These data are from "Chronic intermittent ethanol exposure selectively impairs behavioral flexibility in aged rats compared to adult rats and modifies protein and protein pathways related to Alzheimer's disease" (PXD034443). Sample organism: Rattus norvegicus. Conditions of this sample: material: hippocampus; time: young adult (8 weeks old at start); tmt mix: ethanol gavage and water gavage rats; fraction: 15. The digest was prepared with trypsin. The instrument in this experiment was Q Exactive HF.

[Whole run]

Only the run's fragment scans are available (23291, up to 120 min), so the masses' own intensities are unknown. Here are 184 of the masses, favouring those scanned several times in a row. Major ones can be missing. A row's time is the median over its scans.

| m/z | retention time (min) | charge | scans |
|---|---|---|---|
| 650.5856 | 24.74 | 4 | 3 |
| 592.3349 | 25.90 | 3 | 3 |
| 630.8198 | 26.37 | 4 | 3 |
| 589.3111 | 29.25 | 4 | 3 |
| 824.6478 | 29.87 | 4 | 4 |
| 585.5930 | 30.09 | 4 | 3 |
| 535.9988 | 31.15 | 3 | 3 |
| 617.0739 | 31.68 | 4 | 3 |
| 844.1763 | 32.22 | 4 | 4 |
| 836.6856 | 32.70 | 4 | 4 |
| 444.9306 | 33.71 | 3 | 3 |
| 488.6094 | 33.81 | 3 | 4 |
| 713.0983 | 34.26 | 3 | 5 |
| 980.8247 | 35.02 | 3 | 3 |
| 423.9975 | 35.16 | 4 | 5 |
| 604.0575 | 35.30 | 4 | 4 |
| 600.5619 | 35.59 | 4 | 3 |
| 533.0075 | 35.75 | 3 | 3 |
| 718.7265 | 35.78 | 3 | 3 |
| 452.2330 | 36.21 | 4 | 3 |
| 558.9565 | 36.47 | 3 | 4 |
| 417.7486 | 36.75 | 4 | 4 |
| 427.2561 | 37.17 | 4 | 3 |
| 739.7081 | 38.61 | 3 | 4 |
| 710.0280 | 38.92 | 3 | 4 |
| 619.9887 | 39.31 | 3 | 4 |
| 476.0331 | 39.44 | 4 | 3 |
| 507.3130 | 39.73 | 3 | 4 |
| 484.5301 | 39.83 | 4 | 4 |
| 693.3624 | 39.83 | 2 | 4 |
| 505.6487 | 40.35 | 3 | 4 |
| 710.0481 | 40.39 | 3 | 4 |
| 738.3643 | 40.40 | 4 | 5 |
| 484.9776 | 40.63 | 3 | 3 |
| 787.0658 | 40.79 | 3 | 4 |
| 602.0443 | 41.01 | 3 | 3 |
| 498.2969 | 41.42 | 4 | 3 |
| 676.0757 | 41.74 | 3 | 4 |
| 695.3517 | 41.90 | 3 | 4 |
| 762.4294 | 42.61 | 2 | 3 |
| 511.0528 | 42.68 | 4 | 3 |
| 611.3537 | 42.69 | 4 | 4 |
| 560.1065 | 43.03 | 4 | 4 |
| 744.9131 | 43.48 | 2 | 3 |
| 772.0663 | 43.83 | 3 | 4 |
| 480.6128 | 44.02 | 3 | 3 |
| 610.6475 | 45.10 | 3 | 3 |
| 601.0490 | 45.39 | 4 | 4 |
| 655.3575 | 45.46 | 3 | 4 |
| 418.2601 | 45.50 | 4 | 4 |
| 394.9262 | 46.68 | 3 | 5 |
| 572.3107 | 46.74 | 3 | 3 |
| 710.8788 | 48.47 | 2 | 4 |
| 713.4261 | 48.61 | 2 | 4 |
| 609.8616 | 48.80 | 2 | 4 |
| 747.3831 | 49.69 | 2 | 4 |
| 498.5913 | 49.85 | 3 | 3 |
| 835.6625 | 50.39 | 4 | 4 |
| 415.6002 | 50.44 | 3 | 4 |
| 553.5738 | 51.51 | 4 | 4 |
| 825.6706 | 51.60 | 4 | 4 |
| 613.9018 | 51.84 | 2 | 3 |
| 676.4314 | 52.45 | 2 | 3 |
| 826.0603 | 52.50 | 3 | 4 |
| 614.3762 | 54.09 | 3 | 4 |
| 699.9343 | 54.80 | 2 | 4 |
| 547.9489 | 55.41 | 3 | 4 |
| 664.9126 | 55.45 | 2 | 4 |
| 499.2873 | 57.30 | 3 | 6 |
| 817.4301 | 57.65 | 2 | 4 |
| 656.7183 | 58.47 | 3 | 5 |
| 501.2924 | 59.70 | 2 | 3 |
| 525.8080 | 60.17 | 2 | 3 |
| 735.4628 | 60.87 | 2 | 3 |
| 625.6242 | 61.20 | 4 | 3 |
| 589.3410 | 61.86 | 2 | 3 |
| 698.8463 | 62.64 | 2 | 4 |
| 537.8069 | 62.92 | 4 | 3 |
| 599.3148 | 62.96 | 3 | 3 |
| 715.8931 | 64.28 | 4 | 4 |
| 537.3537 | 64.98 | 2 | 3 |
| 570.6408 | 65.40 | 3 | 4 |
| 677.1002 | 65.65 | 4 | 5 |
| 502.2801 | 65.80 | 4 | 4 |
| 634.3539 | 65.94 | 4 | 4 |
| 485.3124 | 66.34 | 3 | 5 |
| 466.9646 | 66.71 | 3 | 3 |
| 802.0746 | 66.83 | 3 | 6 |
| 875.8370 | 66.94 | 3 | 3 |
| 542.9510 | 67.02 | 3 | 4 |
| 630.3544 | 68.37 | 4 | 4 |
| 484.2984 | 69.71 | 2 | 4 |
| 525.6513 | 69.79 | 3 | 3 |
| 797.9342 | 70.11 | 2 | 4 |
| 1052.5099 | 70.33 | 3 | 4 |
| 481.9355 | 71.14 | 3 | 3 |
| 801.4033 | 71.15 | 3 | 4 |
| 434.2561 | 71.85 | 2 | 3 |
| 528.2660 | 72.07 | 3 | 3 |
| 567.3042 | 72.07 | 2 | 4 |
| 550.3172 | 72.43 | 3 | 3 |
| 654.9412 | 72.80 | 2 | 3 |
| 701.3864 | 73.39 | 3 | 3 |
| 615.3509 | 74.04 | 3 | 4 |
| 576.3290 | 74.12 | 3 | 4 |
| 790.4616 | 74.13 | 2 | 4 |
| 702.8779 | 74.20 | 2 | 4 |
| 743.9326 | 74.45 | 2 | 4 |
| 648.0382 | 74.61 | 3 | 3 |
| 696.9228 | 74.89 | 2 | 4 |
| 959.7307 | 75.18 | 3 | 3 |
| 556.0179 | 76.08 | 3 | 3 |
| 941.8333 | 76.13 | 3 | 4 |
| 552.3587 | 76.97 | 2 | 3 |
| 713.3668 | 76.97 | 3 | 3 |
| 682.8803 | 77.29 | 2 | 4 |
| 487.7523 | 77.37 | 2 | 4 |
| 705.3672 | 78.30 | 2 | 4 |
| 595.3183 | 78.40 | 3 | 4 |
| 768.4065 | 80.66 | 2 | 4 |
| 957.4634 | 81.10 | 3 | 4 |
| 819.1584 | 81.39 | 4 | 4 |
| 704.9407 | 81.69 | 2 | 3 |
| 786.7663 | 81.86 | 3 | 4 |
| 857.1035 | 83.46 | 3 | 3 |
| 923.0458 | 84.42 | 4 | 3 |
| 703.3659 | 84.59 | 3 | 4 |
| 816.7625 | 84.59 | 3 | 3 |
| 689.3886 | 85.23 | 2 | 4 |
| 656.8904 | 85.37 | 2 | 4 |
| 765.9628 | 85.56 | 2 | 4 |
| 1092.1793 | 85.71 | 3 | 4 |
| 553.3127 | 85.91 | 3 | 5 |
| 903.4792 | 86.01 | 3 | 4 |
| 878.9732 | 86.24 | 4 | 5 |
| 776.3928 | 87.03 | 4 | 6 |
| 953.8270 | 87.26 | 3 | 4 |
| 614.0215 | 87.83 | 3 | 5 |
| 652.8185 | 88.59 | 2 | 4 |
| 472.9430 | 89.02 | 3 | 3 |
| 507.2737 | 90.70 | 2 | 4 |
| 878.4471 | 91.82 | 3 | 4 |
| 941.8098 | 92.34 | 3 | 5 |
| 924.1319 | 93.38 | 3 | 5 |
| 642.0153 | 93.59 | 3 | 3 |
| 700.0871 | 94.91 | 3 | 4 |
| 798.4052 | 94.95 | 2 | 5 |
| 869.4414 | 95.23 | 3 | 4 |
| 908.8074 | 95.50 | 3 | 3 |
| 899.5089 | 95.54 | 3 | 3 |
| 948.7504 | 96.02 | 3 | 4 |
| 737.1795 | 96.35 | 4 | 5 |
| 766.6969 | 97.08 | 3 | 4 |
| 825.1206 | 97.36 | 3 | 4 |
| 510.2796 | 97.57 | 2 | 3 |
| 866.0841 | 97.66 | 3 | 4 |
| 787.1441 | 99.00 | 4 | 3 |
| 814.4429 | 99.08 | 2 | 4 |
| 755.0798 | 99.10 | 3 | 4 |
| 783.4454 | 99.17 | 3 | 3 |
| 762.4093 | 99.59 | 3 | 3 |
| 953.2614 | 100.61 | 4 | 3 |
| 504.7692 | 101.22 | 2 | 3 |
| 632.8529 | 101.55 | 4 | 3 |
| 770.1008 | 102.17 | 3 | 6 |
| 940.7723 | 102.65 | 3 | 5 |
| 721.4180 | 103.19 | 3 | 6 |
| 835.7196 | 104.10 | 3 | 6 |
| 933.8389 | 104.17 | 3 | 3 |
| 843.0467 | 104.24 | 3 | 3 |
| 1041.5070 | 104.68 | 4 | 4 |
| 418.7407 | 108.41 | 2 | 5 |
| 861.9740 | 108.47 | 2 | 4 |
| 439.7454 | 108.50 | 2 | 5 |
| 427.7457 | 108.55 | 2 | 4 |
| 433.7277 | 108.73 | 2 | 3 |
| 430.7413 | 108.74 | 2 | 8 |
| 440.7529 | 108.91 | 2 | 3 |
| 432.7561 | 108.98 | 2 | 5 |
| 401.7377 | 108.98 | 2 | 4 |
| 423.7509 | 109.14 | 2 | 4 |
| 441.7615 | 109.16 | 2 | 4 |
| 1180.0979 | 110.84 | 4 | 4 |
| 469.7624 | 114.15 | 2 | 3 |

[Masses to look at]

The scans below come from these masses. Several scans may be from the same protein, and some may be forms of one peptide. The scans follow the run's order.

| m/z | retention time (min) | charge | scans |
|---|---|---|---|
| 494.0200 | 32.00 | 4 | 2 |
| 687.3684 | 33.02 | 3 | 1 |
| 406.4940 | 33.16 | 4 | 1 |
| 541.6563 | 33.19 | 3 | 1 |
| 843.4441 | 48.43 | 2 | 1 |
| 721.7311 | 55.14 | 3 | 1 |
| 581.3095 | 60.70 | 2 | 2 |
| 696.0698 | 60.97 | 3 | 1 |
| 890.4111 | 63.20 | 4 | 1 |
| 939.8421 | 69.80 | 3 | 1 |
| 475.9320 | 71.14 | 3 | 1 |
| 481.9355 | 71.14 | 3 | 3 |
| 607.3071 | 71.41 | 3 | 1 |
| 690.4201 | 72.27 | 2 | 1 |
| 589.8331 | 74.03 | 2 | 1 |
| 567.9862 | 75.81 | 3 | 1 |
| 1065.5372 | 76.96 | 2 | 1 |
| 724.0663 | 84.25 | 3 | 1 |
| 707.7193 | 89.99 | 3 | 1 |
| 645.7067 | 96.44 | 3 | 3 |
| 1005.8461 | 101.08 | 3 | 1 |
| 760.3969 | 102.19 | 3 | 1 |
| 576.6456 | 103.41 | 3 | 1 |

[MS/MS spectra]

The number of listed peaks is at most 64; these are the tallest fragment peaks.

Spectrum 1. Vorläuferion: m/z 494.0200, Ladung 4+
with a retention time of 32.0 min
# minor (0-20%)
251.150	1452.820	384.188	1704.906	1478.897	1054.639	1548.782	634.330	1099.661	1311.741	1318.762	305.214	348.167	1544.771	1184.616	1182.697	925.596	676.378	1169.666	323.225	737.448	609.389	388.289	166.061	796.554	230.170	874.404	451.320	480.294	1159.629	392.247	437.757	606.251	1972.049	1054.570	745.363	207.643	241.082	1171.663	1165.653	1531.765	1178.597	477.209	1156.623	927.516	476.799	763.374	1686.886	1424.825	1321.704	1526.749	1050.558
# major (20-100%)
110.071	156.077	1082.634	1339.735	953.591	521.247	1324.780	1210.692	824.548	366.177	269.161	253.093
Annotation:
m/z 156.077: y1
m/z 269.161: y2
m/z 384.188: y3
m/z 521.247: y4
m/z 634.330: y5
m/z 763.374: y6
m/z 392.247: b1
m/z 824.548: b2
m/z 953.591: b3
m/z 1082.634: b4
m/z 1210.692: b5
m/z 1339.735: b6
m/z 1452.820: b7
m/z 1704.906: b9
m/z 251.150: y2-H2O
m/z 366.177: y3-H2O
m/z 745.363: y6-H2O
m/z 874.404: y7-NH3
m/z 1686.886: b9-H2O
m/z 796.554: a2
m/z 925.596: a3
m/z 1054.639: a4
m/z 1182.697: a5
m/z 1311.741: a6
m/z 1424.825: a7
m/z 253.093: int(HD)
m/z 110.071: Imm-H
m/z 305.214: intact tag
Call: [TMTpro]-SK[TMTpro]EEQELHDIH
Confidence: 0.99
Other candidates: none
Protein: Neuronal membrane glycoprotein M6-a (Gpm6a, Q812E9)

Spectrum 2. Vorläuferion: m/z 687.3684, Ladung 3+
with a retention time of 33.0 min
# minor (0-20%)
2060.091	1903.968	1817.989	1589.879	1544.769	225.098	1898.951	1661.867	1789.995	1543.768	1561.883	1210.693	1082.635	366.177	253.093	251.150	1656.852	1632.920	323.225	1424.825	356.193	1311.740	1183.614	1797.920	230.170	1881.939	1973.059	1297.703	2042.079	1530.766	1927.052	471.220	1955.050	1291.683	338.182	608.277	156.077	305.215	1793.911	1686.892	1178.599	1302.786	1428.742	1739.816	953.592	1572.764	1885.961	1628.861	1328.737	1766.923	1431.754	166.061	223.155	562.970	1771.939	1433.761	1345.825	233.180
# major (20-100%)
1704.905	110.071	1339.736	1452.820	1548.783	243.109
Compared with scan 1, this peptide measures about 87.03 Da heavier. Recurring here: scan 1's b3, b4, b5, b6, b7 and b9. Moved by the same mass: scan 1's y1 to 243.109 (y2 here), y2 to 356.193 (y3 here), y3 to 471.220 (y4 here), y4 to 608.277 (y5 here).
Annotation:
m/z 243.109: y2
m/z 356.193: y3
m/z 471.220: y4
m/z 608.277: y5
m/z 953.592: b3
m/z 1082.635: b4
m/z 1210.693: b5
m/z 1339.736: b6
m/z 1452.820: b7
m/z 1589.879: b8
m/z 1704.905: b9
m/z 1817.989: b10
m/z 1955.050: b11
m/z 225.098: y2-H2O
m/z 338.182: y3-H2O
m/z 1686.892: b9-H2O
m/z 1311.740: a6
m/z 1424.825: a7
m/z 1561.883: a8
m/z 1789.995: a10
m/z 1927.052: a11
m/z 2060.091: parent
m/z 223.155: int(LH-CO)
m/z 251.150: int(LH)
m/z 253.093: int(HD)
m/z 366.177: int(LHD)
m/z 110.071: Imm-H
m/z 305.215: intact tag
Call: [TMTpro]-SK[TMTpro]EEQELHDIHS
Confidence: 0.99
Other candidates: none
Protein: Neuronal membrane glycoprotein M6-a (Gpm6a, Q812E9)

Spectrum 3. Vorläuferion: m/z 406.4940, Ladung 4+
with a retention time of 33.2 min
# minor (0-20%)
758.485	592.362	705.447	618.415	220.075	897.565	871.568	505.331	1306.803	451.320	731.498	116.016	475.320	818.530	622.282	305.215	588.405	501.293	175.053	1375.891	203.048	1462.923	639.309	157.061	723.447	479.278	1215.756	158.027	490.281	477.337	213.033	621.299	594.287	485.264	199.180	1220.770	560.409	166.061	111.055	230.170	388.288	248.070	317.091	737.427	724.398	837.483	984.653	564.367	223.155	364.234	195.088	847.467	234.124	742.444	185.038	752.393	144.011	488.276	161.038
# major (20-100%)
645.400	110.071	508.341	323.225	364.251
Annotation:
m/z 451.320: y1
m/z 508.341: y2
m/z 645.400: y3
m/z 758.485: y4
m/z 871.568: y5
m/z 984.653: y6
m/z 639.309: b3
m/z 752.393: b4
m/z 621.299: b3-H2O
m/z 847.467: b5-H2O
m/z 724.398: a4
m/z 195.088: int(HG)
m/z 364.234: int(LLH)
m/z 110.071: Imm-H
m/z 305.215: intact tag
Call: [TMTpro]-C[Carbamidomethyl]SSILLHGK[TMTpro]
Confidence: 0.99
Other candidates: none
Protein: Sodium/potassium-transporting ATPase subunit alpha-1 (Atp1a1, P06685)

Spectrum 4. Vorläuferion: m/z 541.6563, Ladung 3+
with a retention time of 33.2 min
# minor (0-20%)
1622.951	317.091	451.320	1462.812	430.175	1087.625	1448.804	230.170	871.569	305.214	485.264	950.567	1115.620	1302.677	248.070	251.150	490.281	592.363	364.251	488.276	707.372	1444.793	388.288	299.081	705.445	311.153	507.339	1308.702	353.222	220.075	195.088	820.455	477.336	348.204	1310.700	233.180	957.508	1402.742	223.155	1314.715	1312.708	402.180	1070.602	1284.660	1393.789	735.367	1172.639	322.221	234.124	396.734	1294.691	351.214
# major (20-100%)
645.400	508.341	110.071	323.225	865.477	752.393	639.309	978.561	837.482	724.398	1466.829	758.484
The same neutral mass as scan 3, in a different charge state and at about the same time. The peaks in common include that scan's b3, b4, y1, y2, y3, y4 and y5.
Annotation:
m/z 451.320: y1
m/z 508.341: y2
m/z 645.400: y3
m/z 758.484: y4
m/z 871.569: y5
m/z 639.309: b3
m/z 752.393: b4
m/z 865.477: b5
m/z 978.561: b6
m/z 1115.620: b7
m/z 1172.639: b8
m/z 724.398: a4
m/z 837.482: a5
m/z 950.567: a6
m/z 1087.625: a7
m/z 1622.951: parent
m/z 195.088: int(HG)
m/z 223.155: int(LH-CO)
m/z 251.150: int(LH)
m/z 110.071: Imm-H
m/z 305.214: intact tag
Call: [TMTpro]-C[Carbamidomethyl]SSILLHGK[TMTpro]
Confidence: 0.99
Other candidates: none
Protein: Sodium/potassium-transporting ATPase subunit alpha-1 (Atp1a1, P06685)

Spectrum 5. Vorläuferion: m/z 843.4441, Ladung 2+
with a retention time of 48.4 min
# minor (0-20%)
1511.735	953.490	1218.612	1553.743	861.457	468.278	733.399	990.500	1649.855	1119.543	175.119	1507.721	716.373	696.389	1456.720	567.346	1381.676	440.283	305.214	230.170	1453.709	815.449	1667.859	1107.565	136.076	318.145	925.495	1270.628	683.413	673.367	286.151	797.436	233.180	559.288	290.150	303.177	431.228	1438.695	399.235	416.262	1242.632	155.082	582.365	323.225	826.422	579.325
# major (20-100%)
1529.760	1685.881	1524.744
Annotation:
m/z 175.119: y1
m/z 303.177: y2
m/z 416.262: y3
m/z 579.325: y4
m/z 733.399: y6
m/z 861.457: y7
m/z 431.228: y7^2
m/z 990.500: y8
m/z 1119.543: y9
m/z 1218.612: y10
m/z 468.278: b1
m/z 567.346: b2
m/z 696.389: b3
m/z 953.490: b5
m/z 1107.565: b7
m/z 1270.628: b8
m/z 286.151: y2-NH3
m/z 399.235: y3-NH3
m/z 716.373: y6-NH3
m/z 440.283: a1
m/z 925.495: a5
m/z 1242.632: a8
m/z 1685.881: parent
m/z 318.145: int(PGY)
m/z 559.288: int(PGYLQ)
m/z 136.076: Imm-Y
m/z 305.214: intact tag
Call: [TMTpro]-YVEEQPGYLQR
Confidence: 0.99
Other candidates: none
Protein: MICOS complex subunit (Apool, A6IV95)

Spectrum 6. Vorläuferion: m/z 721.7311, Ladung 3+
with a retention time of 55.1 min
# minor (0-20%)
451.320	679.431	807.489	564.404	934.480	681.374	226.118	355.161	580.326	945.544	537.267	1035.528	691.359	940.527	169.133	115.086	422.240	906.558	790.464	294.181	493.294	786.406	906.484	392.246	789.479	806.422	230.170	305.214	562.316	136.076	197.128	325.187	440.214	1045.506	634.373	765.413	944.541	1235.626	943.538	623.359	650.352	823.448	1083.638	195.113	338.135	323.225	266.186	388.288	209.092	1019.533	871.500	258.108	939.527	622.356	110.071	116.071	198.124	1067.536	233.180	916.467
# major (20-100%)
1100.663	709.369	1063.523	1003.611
Annotation:
m/z 451.320: y1
m/z 564.404: y2
m/z 679.431: y3
m/z 807.489: y4
m/z 906.558: y5
m/z 1003.611: y6
m/z 1100.663: y7
m/z 392.246: b1
m/z 493.294: b2
m/z 580.326: b3
m/z 709.369: b4
m/z 806.422: b5
m/z 934.480: b6
m/z 1063.523: b7
m/z 789.479: y4-H2O
m/z 790.464: y4-NH3
m/z 1083.638: y7-NH3
m/z 562.316: b3-H2O
m/z 691.359: b4-H2O
m/z 916.467: b6-H2O
m/z 1045.506: b7-H2O
m/z 681.374: a4
m/z 906.484: a6
m/z 1035.528: a7
m/z 169.133: int(PV-CO)
m/z 195.113: int(PP)
m/z 197.128: int(PV)
m/z 198.124: int(PQ-CO)
m/z 226.118: int(PQ)
m/z 258.108: int(QE)
m/z 294.181: int(PPV)
m/z 325.187: int(PVQ)
m/z 355.161: int(EPQ)
m/z 422.240: int(PPVQ)
m/z 440.214: int(PVQD)
m/z 537.267: int(PPVQD)
m/z 650.352: int(PPVQDL)
m/z 305.214: intact tag
Call: [TMTpro]-STSEPQEPPVQDLK[TMTpro]
Confidence: 0.99
Other candidates: none
Protein: Breast cancer anti-estrogen resistance protein 1 (Bcar1, Q63767)

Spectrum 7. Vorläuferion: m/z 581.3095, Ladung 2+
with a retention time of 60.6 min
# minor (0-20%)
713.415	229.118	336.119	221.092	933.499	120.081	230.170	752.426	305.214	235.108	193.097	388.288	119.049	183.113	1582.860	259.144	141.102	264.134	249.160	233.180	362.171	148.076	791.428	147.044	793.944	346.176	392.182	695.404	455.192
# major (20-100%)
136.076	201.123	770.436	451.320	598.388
Annotation:
m/z 451.320: y1
m/z 598.388: y2
m/z 713.415: y3
m/z 770.436: y4
m/z 933.499: y5
m/z 229.118: b2
m/z 392.182: b3
m/z 695.404: y3-H2O
m/z 752.426: y4-H2O
m/z 201.123: a2
m/z 193.097: int(YG-CO)
m/z 221.092: int(YG)
m/z 336.119: int(YGD)
m/z 120.081: Imm-F
m/z 136.076: Imm-Y
m/z 305.214: intact tag
Call: DLYGDFK[TMTpro]
Confidence: 0.99
Other candidates: none
Protein: Neuronal membrane glycoprotein M6-a (Gpm6a, Q812E9)

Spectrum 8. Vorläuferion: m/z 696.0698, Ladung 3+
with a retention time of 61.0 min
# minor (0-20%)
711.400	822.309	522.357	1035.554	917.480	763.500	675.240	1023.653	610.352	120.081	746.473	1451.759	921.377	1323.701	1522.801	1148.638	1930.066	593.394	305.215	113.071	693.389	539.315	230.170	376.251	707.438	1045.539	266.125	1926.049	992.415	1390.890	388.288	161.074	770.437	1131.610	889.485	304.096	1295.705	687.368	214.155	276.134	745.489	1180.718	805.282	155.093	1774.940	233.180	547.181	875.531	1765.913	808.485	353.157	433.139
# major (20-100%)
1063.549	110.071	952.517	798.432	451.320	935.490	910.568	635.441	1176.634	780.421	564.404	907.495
Annotation:
m/z 451.320: y1
m/z 564.404: y2
m/z 635.441: y3
m/z 763.500: y4
m/z 910.568: y5
m/z 1023.653: y6
m/z 376.251: b1
m/z 539.315: b2
m/z 610.352: b3
m/z 711.400: b4
m/z 798.432: b5
m/z 935.490: b6
m/z 1063.549: b7
m/z 1176.634: b8
m/z 1323.701: b9
m/z 1451.759: b10
m/z 1522.801: b11
m/z 745.489: y4-H2O
m/z 746.473: y4-NH3
m/z 693.389: b4-H2O
m/z 780.421: b5-H2O
m/z 917.480: b6-H2O
m/z 1045.539: b7-H2O
m/z 770.437: a5
m/z 907.495: a6
m/z 1035.554: a7
m/z 1148.638: a8
m/z 1295.705: a9
m/z 266.125: int(HQ)
m/z 276.134: int(FQ)
m/z 353.157: int(SHQ)
m/z 110.071: Imm-H
m/z 120.081: Imm-F
m/z 305.215: intact tag
Call: [TMTpro]-AYATSHQIFQAIK[TMTpro]
Confidence: 0.99
Other candidates: none
Protein: MICOS complex subunit (Apool, A6IV95)

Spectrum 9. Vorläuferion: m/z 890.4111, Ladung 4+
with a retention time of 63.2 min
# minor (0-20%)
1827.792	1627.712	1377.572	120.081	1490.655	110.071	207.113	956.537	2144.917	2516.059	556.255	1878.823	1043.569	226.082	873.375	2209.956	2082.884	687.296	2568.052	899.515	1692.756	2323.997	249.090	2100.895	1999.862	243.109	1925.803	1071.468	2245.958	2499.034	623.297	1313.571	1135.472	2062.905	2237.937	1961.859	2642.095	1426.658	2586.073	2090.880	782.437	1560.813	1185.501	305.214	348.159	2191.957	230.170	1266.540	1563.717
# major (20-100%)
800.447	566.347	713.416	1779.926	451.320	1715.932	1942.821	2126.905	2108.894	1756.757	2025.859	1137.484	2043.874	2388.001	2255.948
Annotation:
m/z 451.320: y1
m/z 566.347: y2
m/z 713.416: y3
m/z 800.447: y4
m/z 899.515: y5
m/z 956.537: y6
m/z 1043.569: y7
m/z 249.090: b2
m/z 348.159: b3
m/z 556.255: b5
m/z 687.296: b6
m/z 873.375: b7
m/z 1135.472: b9
m/z 1377.572: b11
m/z 1490.655: b12
m/z 1627.712: b13
m/z 1756.757: b14
m/z 1827.792: b15
m/z 1942.821: b16
m/z 2043.874: b17
m/z 2144.917: b18
m/z 1137.484: b19^2
m/z 2388.001: b20
m/z 2516.059: b21
m/z 782.437: y4-H2O
m/z 623.297: b6-CH4SO
m/z 1071.468: b9-CH4SO
m/z 1313.571: b11-CH4SO
m/z 1426.658: b12-CH4SO
m/z 1563.717: b13-CH4SO
m/z 1692.756: b14-CH4SO
m/z 1878.823: b16-CH4SO
m/z 1925.803: b16-NH3
m/z 2025.859: b17-H2O
m/z 2126.905: b18-H2O
m/z 2209.956: b19-CH4SO
m/z 2255.948: b19-H2O
m/z 2323.997: b20-CH4SO
m/z 1185.501: b20-H2O^2
m/z 2499.034: b21-NH3
m/z 2586.073: b22-NH3
m/z 2642.095: b23-H2O
m/z 243.109: int(NQ)
m/z 110.071: Imm-H
m/z 120.081: Imm-F
m/z 305.214: intact tag
Call: M[Oxidation]TVAHMWFDNQIHEADTTENQSGVSFDK[TMTpro]
Confidence: 0.98
Other candidates: none
Protein: Sodium/potassium-transporting ATPase subunit alpha-1 (Atp1a1, P06685)

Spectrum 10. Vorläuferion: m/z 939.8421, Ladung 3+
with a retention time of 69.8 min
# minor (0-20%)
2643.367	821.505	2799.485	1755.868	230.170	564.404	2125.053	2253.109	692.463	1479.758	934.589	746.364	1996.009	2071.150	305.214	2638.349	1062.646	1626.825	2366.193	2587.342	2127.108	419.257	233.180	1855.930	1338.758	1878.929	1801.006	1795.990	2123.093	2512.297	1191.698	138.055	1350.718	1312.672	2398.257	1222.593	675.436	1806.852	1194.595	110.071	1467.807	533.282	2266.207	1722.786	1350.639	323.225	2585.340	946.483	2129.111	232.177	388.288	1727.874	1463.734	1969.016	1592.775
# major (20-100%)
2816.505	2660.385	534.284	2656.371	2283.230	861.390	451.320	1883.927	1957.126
Annotation:
m/z 451.320: y1
m/z 564.404: y2
m/z 692.463: y3
m/z 821.505: y4
m/z 934.589: y5
m/z 1062.646: y6
m/z 1191.698: y7
m/z 1338.758: y8
m/z 1467.807: y9
m/z 1957.126: y11
m/z 419.257: b1
m/z 534.284: b2
m/z 746.364: b4
m/z 861.390: b5
m/z 1350.718: b7
m/z 1479.758: b8
m/z 1626.825: b9
m/z 1755.868: b10
m/z 1883.927: b11
m/z 675.436: y3-NH3
m/z 2266.207: y14-H2O
m/z 1727.874: a10
m/z 1855.930: a11
m/z 946.483: int(PDDGK[TMTpro]E)
m/z 305.214: intact tag
Call: [TMTpro]-NDPDDGK[TMTpro]EFEQIEQLK[TMTpro]
Confidence: 0.99
Other candidates: none
Protein: Embigin (Emb, O88775)

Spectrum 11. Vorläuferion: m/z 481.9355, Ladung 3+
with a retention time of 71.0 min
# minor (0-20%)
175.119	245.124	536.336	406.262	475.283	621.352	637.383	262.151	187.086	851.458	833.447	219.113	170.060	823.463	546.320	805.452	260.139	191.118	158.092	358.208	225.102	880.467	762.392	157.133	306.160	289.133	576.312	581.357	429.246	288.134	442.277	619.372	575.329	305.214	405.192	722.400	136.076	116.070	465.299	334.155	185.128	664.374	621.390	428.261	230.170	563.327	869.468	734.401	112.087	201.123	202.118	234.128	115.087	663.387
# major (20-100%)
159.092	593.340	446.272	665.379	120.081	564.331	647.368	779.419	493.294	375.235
Annotation:
m/z 175.119: y1
m/z 262.151: y2
m/z 375.235: y3
m/z 446.272: y4
m/z 593.340: y5
m/z 779.419: y6
m/z 880.467: y7
m/z 406.262: b1
m/z 493.294: b2
m/z 564.331: b3
m/z 665.379: b4
m/z 851.458: b5
m/z 158.092: y1-NH3
m/z 245.124: y2-NH3
m/z 358.208: y3-NH3
m/z 428.261: y4-H2O
m/z 429.246: y4-NH3
m/z 575.329: y5-H2O
m/z 576.312: y5-NH3
m/z 762.392: y6-NH3
m/z 475.283: b2-H2O
m/z 546.320: b3-H2O
m/z 647.368: b4-H2O
m/z 833.447: b5-H2O
m/z 465.299: a2
m/z 536.336: a3
m/z 637.383: a4
m/z 823.463: a5
m/z 722.400: parent^2
m/z 157.133: int(AL-CO)
m/z 185.128: int(AL)
m/z 191.118: int(FA-CO)
m/z 201.123: int(LS)
m/z 219.113: int(FA)
m/z 260.139: int(TW-CO)
m/z 288.134: int(TW)
m/z 306.160: int(WF-CO)
m/z 334.155: int(WF)
m/z 405.192: int(WFA)
m/z 112.087: Imm-R-NH3
m/z 120.081: Imm-F
m/z 159.092: Imm-W
m/z 305.214: intact tag
Call: [TMTpro]-TSATWFALSR
Confidence: 0.99
Other candidates: none
Protein: Sodium/potassium-transporting ATPase subunit alpha-1 (Atp1a1, P06685)

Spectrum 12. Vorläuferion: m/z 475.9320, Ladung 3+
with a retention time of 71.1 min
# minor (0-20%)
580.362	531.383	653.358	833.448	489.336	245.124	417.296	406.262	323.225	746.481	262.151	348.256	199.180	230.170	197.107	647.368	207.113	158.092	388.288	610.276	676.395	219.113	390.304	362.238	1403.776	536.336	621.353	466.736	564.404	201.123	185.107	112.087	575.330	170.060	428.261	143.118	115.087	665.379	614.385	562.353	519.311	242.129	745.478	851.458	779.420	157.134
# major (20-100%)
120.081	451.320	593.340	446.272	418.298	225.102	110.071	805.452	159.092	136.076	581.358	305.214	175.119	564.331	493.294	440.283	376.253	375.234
Against scan 11, this peptide measures about 18.01 Da lighter. The peaks in common include scan 11's b2, b3, y1, y2, y3, y4, y5 and y6. Shifted by that mass: scan 11's b4 to 647.368, b5 to 833.448.
Annotation:
m/z 175.119: y1
m/z 262.151: y2
m/z 375.234: y3
m/z 446.272: y4
m/z 593.340: y5
m/z 779.420: y6
m/z 406.262: b1
m/z 493.294: b2
m/z 564.331: b3
m/z 647.368: b4
m/z 833.448: b5
m/z 158.092: y1-NH3
m/z 245.124: y2-NH3
m/z 428.261: y4-H2O
m/z 575.330: y5-H2O
m/z 536.336: a3
m/z 805.452: a5
m/z 112.087: Imm-R-NH3
m/z 120.081: Imm-F
m/z 159.092: Imm-W
m/z 305.214: intact tag
Call: [TMTpro]-TSAT[Dehydrated]WFALSR
Confidence: 0.85
Other candidates: none
Protein: Sodium/potassium-transporting ATPase subunit alpha-1 (Atp1a1, P06685)

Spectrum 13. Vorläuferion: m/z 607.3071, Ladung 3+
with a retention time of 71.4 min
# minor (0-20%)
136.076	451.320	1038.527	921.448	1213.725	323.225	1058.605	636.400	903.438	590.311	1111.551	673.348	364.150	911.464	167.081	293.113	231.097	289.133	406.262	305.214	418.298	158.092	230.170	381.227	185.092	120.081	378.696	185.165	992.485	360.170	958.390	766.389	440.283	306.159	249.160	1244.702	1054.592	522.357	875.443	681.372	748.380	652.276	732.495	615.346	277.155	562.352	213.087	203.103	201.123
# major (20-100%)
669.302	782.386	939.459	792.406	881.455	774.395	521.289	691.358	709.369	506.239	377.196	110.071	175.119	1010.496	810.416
Annotation:
m/z 175.119: y1
m/z 306.159: y2
m/z 377.196: y3
m/z 506.239: y4
m/z 669.302: y5
m/z 782.386: y6
m/z 881.455: y7
m/z 1010.496: y8
m/z 1111.551: y9
m/z 406.262: b1
m/z 521.289: b2
m/z 709.369: b4
m/z 810.416: b5
m/z 939.459: b6
m/z 1038.527: b7
m/z 158.092: y1-NH3
m/z 289.133: y2-NH3
m/z 360.170: y3-NH3
m/z 652.276: y5-NH3
m/z 992.485: y8-H2O
m/z 590.311: b3-H2O
m/z 691.358: b4-H2O
m/z 792.406: b5-H2O
m/z 921.448: b6-H2O
m/z 681.372: a4
m/z 911.464: a6
m/z 185.092: int(TT-H2O)
m/z 203.103: int(TT)
m/z 213.087: int(TE-H2O)
m/z 231.097: int(TE)
m/z 249.160: int(IY-CO)
m/z 277.155: int(IY)
m/z 293.113: int(YE)
m/z 364.150: int(YEA)
m/z 136.076: Imm-Y
m/z 305.214: intact tag
Call: [TMTpro]-TDSTTEVIYEAMR
Confidence: 0.99
Other candidates: none
Protein: DCC-interacting protein 13-beta (Appl2, B4F779)

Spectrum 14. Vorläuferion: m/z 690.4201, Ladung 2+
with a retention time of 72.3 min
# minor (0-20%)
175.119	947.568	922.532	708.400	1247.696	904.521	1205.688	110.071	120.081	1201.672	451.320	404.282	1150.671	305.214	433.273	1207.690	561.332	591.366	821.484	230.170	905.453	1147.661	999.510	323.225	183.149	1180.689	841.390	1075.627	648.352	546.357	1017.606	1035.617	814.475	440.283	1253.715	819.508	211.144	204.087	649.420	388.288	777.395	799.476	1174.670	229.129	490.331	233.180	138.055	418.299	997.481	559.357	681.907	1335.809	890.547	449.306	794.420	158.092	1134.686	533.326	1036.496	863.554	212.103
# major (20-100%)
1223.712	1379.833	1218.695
Annotation:
m/z 175.119: y1
m/z 559.357: y5
m/z 819.508: y7
m/z 890.547: y8
m/z 947.568: y9
m/z 433.273: b1
m/z 561.332: b3
m/z 708.400: b4
m/z 821.484: b5
m/z 922.532: b6
m/z 1035.617: b7
m/z 1134.686: b8
m/z 158.092: y1-NH3
m/z 229.129: y2-NH3
m/z 904.521: b6-H2O
m/z 1017.606: b7-H2O
m/z 681.907: parent-NH3^2
m/z 1379.833: parent
m/z 120.081: Imm-F
m/z 305.214: intact tag
Call: [TMTpro]-QGAFITLVAR
Confidence: 0.99
Other candidates: none
Protein: 3-dehydrosphinganine reductase (Kdsr, A0A8I6AMK1)

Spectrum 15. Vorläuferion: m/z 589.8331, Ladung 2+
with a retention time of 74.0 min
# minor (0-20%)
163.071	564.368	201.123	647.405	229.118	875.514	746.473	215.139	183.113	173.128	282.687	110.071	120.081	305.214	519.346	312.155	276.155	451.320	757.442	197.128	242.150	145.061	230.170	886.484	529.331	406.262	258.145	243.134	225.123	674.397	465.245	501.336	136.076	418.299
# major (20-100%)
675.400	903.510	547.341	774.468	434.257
Annotation:
m/z 163.071: y2
m/z 276.155: y3
m/z 434.257: b1
m/z 547.341: b2
m/z 675.400: b3
m/z 774.468: b4
m/z 903.510: b5
m/z 145.061: y2-H2O
m/z 258.145: y3-H2O
m/z 529.331: b2-H2O
m/z 757.442: b4-NH3
m/z 886.484: b5-NH3
m/z 406.262: a1
m/z 519.346: a2
m/z 647.405: a3
m/z 746.473: a4
m/z 875.514: a5
m/z 173.128: int(LS-CO)
m/z 183.113: int(LS-H2O)
m/z 201.123: int(LS)
m/z 215.139: int(EL-CO)
m/z 225.123: int(EL-H2O)
m/z 229.118: int(VE)
m/z 242.150: int(LQ)
m/z 243.134: int(EL)
m/z 305.214: intact tag
Call: [TMTpro]-ELQVELSG
Confidence: 0.99
Other candidates: none
Protein: Stathmin-2 (Stmn2, P21818)

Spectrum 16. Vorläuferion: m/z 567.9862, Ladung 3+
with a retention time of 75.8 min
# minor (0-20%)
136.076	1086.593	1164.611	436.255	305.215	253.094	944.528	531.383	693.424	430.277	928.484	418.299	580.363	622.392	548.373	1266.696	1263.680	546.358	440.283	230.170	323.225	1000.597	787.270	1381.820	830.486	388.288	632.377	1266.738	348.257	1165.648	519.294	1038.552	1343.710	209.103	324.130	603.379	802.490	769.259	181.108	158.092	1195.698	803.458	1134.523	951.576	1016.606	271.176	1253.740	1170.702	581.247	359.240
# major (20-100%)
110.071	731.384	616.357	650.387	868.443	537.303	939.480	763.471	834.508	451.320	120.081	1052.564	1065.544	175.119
Annotation:
m/z 175.119: y1
m/z 359.240: y3
m/z 430.277: y4
m/z 616.357: y5
m/z 731.384: y6
m/z 868.443: y7
m/z 939.480: y8
m/z 1052.564: y9
m/z 1165.648: y10
m/z 1266.696: y11
m/z 436.255: b1
m/z 537.303: b2
m/z 650.387: b3
m/z 763.471: b4
m/z 834.508: b5
m/z 1086.593: b7
m/z 1343.710: b9
m/z 158.092: y1-NH3
m/z 271.176: y2-NH3
m/z 519.294: b2-H2O
m/z 632.377: b3-H2O
m/z 622.392: a3
m/z 181.108: int(AH-CO)
m/z 209.103: int(AH)
m/z 253.094: int(HD)
m/z 324.130: int(AHD)
m/z 110.071: Imm-H
m/z 305.215: intact tag
Call: [TMTpro]-MTILAHDWAALR
Confidence: 0.99
Other candidates: none
Protein: Spectrin alpha chain, erythrocytic 1 (Spta1, D4A678)

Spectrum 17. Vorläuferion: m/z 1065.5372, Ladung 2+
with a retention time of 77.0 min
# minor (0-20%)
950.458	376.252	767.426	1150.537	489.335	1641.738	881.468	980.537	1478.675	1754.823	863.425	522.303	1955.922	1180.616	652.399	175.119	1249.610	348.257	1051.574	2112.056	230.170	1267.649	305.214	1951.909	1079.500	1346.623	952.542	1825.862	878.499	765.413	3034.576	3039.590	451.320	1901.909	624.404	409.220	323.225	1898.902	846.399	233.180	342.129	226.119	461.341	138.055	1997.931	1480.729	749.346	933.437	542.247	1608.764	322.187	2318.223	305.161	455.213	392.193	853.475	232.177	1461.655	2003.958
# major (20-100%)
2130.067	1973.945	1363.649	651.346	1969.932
Annotation:
m/z 175.119: y1
m/z 322.187: y2
m/z 409.220: y3
m/z 522.303: y4
m/z 651.346: y5
m/z 863.425: y7
m/z 950.458: y8
m/z 1079.500: y9
m/z 1150.537: y10
m/z 1249.610: y11
m/z 1363.649: y12
m/z 1478.675: y13
m/z 1641.738: y14
m/z 1754.823: y15
m/z 376.252: b1
m/z 489.335: b2
m/z 652.399: b3
m/z 767.426: b4
m/z 881.468: b5
m/z 980.537: b6
m/z 1051.574: b7
m/z 1180.616: b8
m/z 1267.649: b9
m/z 1608.764: b12
m/z 305.161: y2-NH3
m/z 392.193: y3-NH3
m/z 749.346: y6-NH3
m/z 846.399: y7-NH3
m/z 933.437: y8-NH3
m/z 1346.623: y12-NH3
m/z 1461.655: y13-NH3
m/z 348.257: a1
m/z 461.341: a2
m/z 624.404: a3
m/z 853.475: a5
m/z 952.542: a6
m/z 2130.067: parent
m/z 342.129: int(PDE)
m/z 455.213: int(PDEL)
m/z 542.247: int(PDELS)
m/z 305.214: intact tag
Call: [TMTpro]-ALYDNVAESPDELSFR
Confidence: 0.99
Other candidates: none
Protein: Breast cancer anti-estrogen resistance protein 1 (Bcar1, Q63767)

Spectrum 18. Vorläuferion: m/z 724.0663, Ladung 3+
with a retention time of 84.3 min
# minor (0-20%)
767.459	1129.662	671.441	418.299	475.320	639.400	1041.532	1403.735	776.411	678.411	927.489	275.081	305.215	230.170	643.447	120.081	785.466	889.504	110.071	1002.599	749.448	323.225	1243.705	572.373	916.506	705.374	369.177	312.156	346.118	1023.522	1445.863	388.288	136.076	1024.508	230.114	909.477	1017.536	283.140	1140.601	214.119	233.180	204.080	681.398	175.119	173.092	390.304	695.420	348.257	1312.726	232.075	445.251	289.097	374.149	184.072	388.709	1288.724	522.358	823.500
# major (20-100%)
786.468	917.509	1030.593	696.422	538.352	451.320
Annotation:
m/z 451.320: y1
m/z 538.352: y2
m/z 639.400: y3
m/z 696.422: y4
m/z 767.459: y5
m/z 927.489: y6
m/z 1041.532: y7
m/z 1140.601: y8
m/z 418.299: b1
m/z 475.320: b2
m/z 572.373: b3
m/z 671.441: b4
m/z 786.468: b5
m/z 917.509: b6
m/z 1030.593: b7
m/z 1129.662: b8
m/z 1243.705: b9
m/z 1403.735: b10
m/z 678.411: y4-H2O
m/z 749.448: y5-H2O
m/z 909.477: y6-H2O
m/z 1023.522: y7-H2O
m/z 1024.508: y7-NH3
m/z 390.304: a1
m/z 643.447: a4
m/z 1002.599: a7
m/z 204.080: int(C[Carbamidomethyl]A-CO)
m/z 214.119: int(VN)
m/z 230.114: int(AGT)
m/z 232.075: int(C[Carbamidomethyl]A)
m/z 275.081: int(NC[Carbamidomethyl])
m/z 289.097: int(C[Carbamidomethyl]AG)
m/z 312.156: int(PVD)
m/z 346.118: int(NC[Carbamidomethyl]A)
m/z 369.177: int(GPVD)
m/z 374.149: int(VNC[Carbamidomethyl])
m/z 305.215: intact tag
Call: [TMTpro]-LGPVDMLVNC[Carbamidomethyl]AGTSK[TMTpro]
Confidence: 0.99
Other candidates: none
Protein: 3-dehydrosphinganine reductase (Kdsr, A0A8I6AMK1)

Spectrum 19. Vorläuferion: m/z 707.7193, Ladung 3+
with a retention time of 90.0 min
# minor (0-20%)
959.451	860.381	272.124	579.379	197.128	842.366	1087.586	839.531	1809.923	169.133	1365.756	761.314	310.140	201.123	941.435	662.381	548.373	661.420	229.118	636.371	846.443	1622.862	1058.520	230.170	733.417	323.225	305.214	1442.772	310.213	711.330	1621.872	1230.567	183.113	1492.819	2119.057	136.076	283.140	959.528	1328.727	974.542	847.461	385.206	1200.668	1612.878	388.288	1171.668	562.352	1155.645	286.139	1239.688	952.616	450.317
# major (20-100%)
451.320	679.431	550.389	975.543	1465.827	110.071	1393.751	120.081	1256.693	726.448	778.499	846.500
Annotation:
m/z 451.320: y1
m/z 550.389: y2
m/z 679.431: y3
m/z 778.499: y4
m/z 761.314: b7
m/z 860.381: b8
m/z 959.451: b9
m/z 1058.520: b10
m/z 1230.567: b12
m/z 661.420: y3-H2O
m/z 842.366: b8-H2O
m/z 941.435: b9-H2O
m/z 272.124: int(VGD)
m/z 286.139: int(GDL)
m/z 385.206: int(VGDL)
m/z 305.214: intact tag
Call: MSINAEDVVVGDLVEVK[TMTpro]
Confidence: 0.99
Other candidates: none
Protein: Sodium/potassium-transporting ATPase subunit alpha-1 (Atp1a1, P06685)

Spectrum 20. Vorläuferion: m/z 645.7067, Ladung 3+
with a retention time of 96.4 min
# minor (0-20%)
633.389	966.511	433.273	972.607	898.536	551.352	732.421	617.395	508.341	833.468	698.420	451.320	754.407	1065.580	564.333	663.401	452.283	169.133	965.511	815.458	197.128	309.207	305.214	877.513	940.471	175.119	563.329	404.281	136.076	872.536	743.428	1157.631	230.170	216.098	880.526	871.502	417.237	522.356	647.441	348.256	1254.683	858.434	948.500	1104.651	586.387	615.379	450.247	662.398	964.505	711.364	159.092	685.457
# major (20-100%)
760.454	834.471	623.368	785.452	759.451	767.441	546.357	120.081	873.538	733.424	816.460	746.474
Annotation:
m/z 175.119: y1
m/z 450.247: y3
m/z 563.329: y4
m/z 662.398: y5
m/z 759.451: y6
m/z 872.536: y7
m/z 433.273: b1
m/z 546.357: b2
m/z 617.395: b3
m/z 732.421: b4
m/z 833.468: b5
m/z 964.505: b6
m/z 815.458: b5-H2O
m/z 120.081: Imm-F
m/z 305.214: intact tag
Call: [TMTpro]-QLADTMVLPVIQFR
Confidence: 0.99
Other candidates: none
Protein: DCC-interacting protein 13-beta (Appl2, B4F779)

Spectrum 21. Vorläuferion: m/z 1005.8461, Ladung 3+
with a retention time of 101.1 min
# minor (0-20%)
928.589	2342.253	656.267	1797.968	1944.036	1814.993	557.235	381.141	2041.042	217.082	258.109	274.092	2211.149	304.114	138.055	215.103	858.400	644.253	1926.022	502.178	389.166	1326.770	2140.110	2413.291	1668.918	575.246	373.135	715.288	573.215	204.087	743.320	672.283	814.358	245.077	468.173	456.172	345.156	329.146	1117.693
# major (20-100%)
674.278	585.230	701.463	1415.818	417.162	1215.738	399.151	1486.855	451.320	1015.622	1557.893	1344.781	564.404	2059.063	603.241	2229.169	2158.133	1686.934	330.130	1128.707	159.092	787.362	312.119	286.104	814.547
Annotation:
m/z 451.320: y1
m/z 564.404: y2
m/z 701.463: y3
m/z 814.547: y4
m/z 928.589: y5
m/z 1015.622: y6
m/z 1128.707: y7
m/z 1215.738: y8
m/z 1344.781: y9
m/z 1415.818: y10
m/z 1486.855: y11
m/z 1557.893: y12
m/z 1686.934: y13
m/z 1814.993: y14
m/z 1944.036: y15
m/z 2059.063: y16
m/z 2158.133: y17
m/z 2229.169: y18
m/z 2342.253: y19
m/z 2413.291: y20
m/z 215.103: b2
m/z 330.130: b3
m/z 417.162: b4
m/z 603.241: b5
m/z 674.278: b6
m/z 787.362: b7
m/z 858.400: b8
m/z 1326.770: y9-H2O
m/z 1668.918: y13-H2O
m/z 1797.968: y14-NH3
m/z 1926.022: y15-H2O
m/z 2041.042: y16-H2O
m/z 2140.110: y17-H2O
m/z 2211.149: y18-H2O
m/z 312.119: b3-H2O
m/z 399.151: b4-H2O
m/z 585.230: b5-H2O
m/z 656.267: b6-H2O
m/z 389.166: a4
m/z 575.246: a5
m/z 217.082: int(TD)
m/z 245.077: int(DE)
m/z 258.109: int(EQ)
m/z 286.104: int(TDS-H2O)
m/z 304.114: int(TDS)
m/z 329.146: int(QEA)
m/z 345.156: int(SWA)
m/z 373.135: int(DEQ)
m/z 502.178: int(DEQE)
m/z 159.092: Imm-W
Call: [Acetyl]-ATDSWALAVDEQEAAAESLSNLHLK[TMTpro]
Confidence: 0.99
Other candidates: none
Protein: RNA helicase (Q64LD0)

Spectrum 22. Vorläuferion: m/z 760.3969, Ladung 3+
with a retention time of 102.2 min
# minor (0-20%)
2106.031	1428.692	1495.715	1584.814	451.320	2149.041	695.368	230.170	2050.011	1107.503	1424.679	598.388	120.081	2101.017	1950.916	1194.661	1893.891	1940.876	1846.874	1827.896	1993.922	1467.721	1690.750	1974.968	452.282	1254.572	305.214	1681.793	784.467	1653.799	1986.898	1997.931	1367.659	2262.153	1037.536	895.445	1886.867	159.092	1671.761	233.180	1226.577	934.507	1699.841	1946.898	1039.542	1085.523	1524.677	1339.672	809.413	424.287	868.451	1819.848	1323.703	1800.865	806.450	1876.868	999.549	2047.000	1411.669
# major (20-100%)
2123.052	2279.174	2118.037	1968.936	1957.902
Annotation:
m/z 451.320: y1
m/z 598.388: y2
m/z 784.467: y3
m/z 1323.703: y7
m/z 1584.814: y9
m/z 1699.841: y10
m/z 1827.896: y11
m/z 452.282: b1
m/z 695.368: b3
m/z 809.413: b4
m/z 1107.503: b6
m/z 1254.572: b7
m/z 1367.659: b8
m/z 1495.715: b9
m/z 1681.793: b10
m/z 424.287: a1
m/z 1226.577: a7
m/z 1467.721: a9
m/z 1653.799: a10
m/z 2279.174: parent
m/z 120.081: Imm-F
m/z 159.092: Imm-W
m/z 305.214: intact tag
Call: [TMTpro]-FQDNFEFIQWFK[TMTpro] with a sodium ion in place of a proton (+21.982 Da) (unlocalised)
Confidence: 0.90
Other candidates: none
Protein: Microtubule-associated protein RP/EB family member 3 (Mapre3, Q5XIT1)

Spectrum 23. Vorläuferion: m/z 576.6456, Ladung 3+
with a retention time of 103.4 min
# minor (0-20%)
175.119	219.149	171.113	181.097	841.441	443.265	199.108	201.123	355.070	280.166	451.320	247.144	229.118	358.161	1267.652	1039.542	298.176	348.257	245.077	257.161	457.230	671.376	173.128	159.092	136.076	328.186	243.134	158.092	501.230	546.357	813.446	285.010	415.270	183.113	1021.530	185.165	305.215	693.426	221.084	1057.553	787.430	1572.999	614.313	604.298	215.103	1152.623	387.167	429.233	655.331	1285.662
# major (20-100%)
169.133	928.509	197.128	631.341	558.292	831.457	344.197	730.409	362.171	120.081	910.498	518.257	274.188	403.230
Annotation: nothing assigned
Call: no confident match

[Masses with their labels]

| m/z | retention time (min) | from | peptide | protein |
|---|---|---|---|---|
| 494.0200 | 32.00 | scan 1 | [TMTpro]-SK[TMTpro]EEQELHDIH | Gpm6a |
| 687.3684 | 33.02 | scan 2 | [TMTpro]-SK[TMTpro]EEQELHDIHS | Gpm6a |
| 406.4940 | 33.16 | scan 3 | [TMTpro]-C[Carbamidomethyl]SSILLHGK[TMTpro] | Atp1a1 |
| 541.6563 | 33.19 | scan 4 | [TMTpro]-C[Carbamidomethyl]SSILLHGK[TMTpro] | Atp1a1 |
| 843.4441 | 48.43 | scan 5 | [TMTpro]-YVEEQPGYLQR | Apool |
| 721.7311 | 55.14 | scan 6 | [TMTpro]-STSEPQEPPVQDLK[TMTpro] | Bcar1 |
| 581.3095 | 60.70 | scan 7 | DLYGDFK[TMTpro] | Gpm6a |
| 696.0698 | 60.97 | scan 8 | [TMTpro]-AYATSHQIFQAIK[TMTpro] | Apool |
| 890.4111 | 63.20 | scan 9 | M[Oxidation]TVAHMWFDNQIHEADTTENQSGVSFDK[TMTpro] | Atp1a1 |
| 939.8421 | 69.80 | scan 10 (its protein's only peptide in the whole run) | [TMTpro]-NDPDDGK[TMTpro]EFEQIEQLK[TMTpro] | Emb (rests on one peptide) |
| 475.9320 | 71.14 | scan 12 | [TMTpro]-TSAT[Dehydrated]WFALSR | Atp1a1 |
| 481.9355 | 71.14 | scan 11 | [TMTpro]-TSATWFALSR | Atp1a1 |
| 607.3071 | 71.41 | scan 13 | [TMTpro]-TDSTTEVIYEAMR | Appl2 |
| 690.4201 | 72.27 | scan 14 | [TMTpro]-QGAFITLVAR | Kdsr |
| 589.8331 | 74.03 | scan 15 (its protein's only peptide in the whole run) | [TMTpro]-ELQVELSG | Stmn2 (rests on one peptide) |
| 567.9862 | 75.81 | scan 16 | [TMTpro]-MTILAHDWAALR | Spta1 |
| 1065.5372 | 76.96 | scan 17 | [TMTpro]-ALYDNVAESPDELSFR | Bcar1 |
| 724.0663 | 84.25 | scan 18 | [TMTpro]-LGPVDMLVNC[Carbamidomethyl]AGTSK[TMTpro] | Kdsr |
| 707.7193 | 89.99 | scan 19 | MSINAEDVVVGDLVEVK[TMTpro] | Atp1a1 |
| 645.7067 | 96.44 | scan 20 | [TMTpro]-QLADTMVLPVIQFR | Appl2 |
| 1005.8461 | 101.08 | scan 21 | [Acetyl]-ATDSWALAVDEQEAAAESLSNLHLK[TMTpro] | RNA helicase (Q64LD0) |
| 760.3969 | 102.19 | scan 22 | [TMTpro]-FQDNFEFIQWFK[TMTpro] + a sodium ion in place of a proton (+21.982 Da) (site open) | Mapre3 |
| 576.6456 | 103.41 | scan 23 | unknown | - |

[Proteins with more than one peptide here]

- Scans 1, 2 and 7: 3 peptides of Neuronal membrane glycoprotein M6-a (Gpm6a, Q812E9). These scans cover residues 112-118 and 256-267 of its 278 residues.
- Scans 3, 4, 9, 11, 12 and 19: 4 peptides of Sodium/potassium-transporting ATPase subunit alpha-1 (Atp1a1, P06685). These scans cover residues 178-194, 386-423 and 518-526 of its 1023 residues.
- Scans 5 and 8: 2 peptides of MICOS complex subunit (Apool, A6IV95). These scans cover residues 53-63 and 168-180 of its 265 residues.
- Scans 6 and 17: 2 peptides of Breast cancer anti-estrogen resistance protein 1 (Bcar1, Q63767). These scans cover residues 104-119 and 590-603 of its 968 residues.
- Scans 13 and 20: 2 peptides of DCC-interacting protein 13-beta (Appl2, B4F779). These scans cover residues 106-119 and 504-516 of its 662 residues.
- Scans 14 and 18: 2 peptides of 3-dehydrosphinganine reductase (Kdsr, A0A8I6AMK1). These scans cover residues 55-64 and 112-126 of its 367 residues.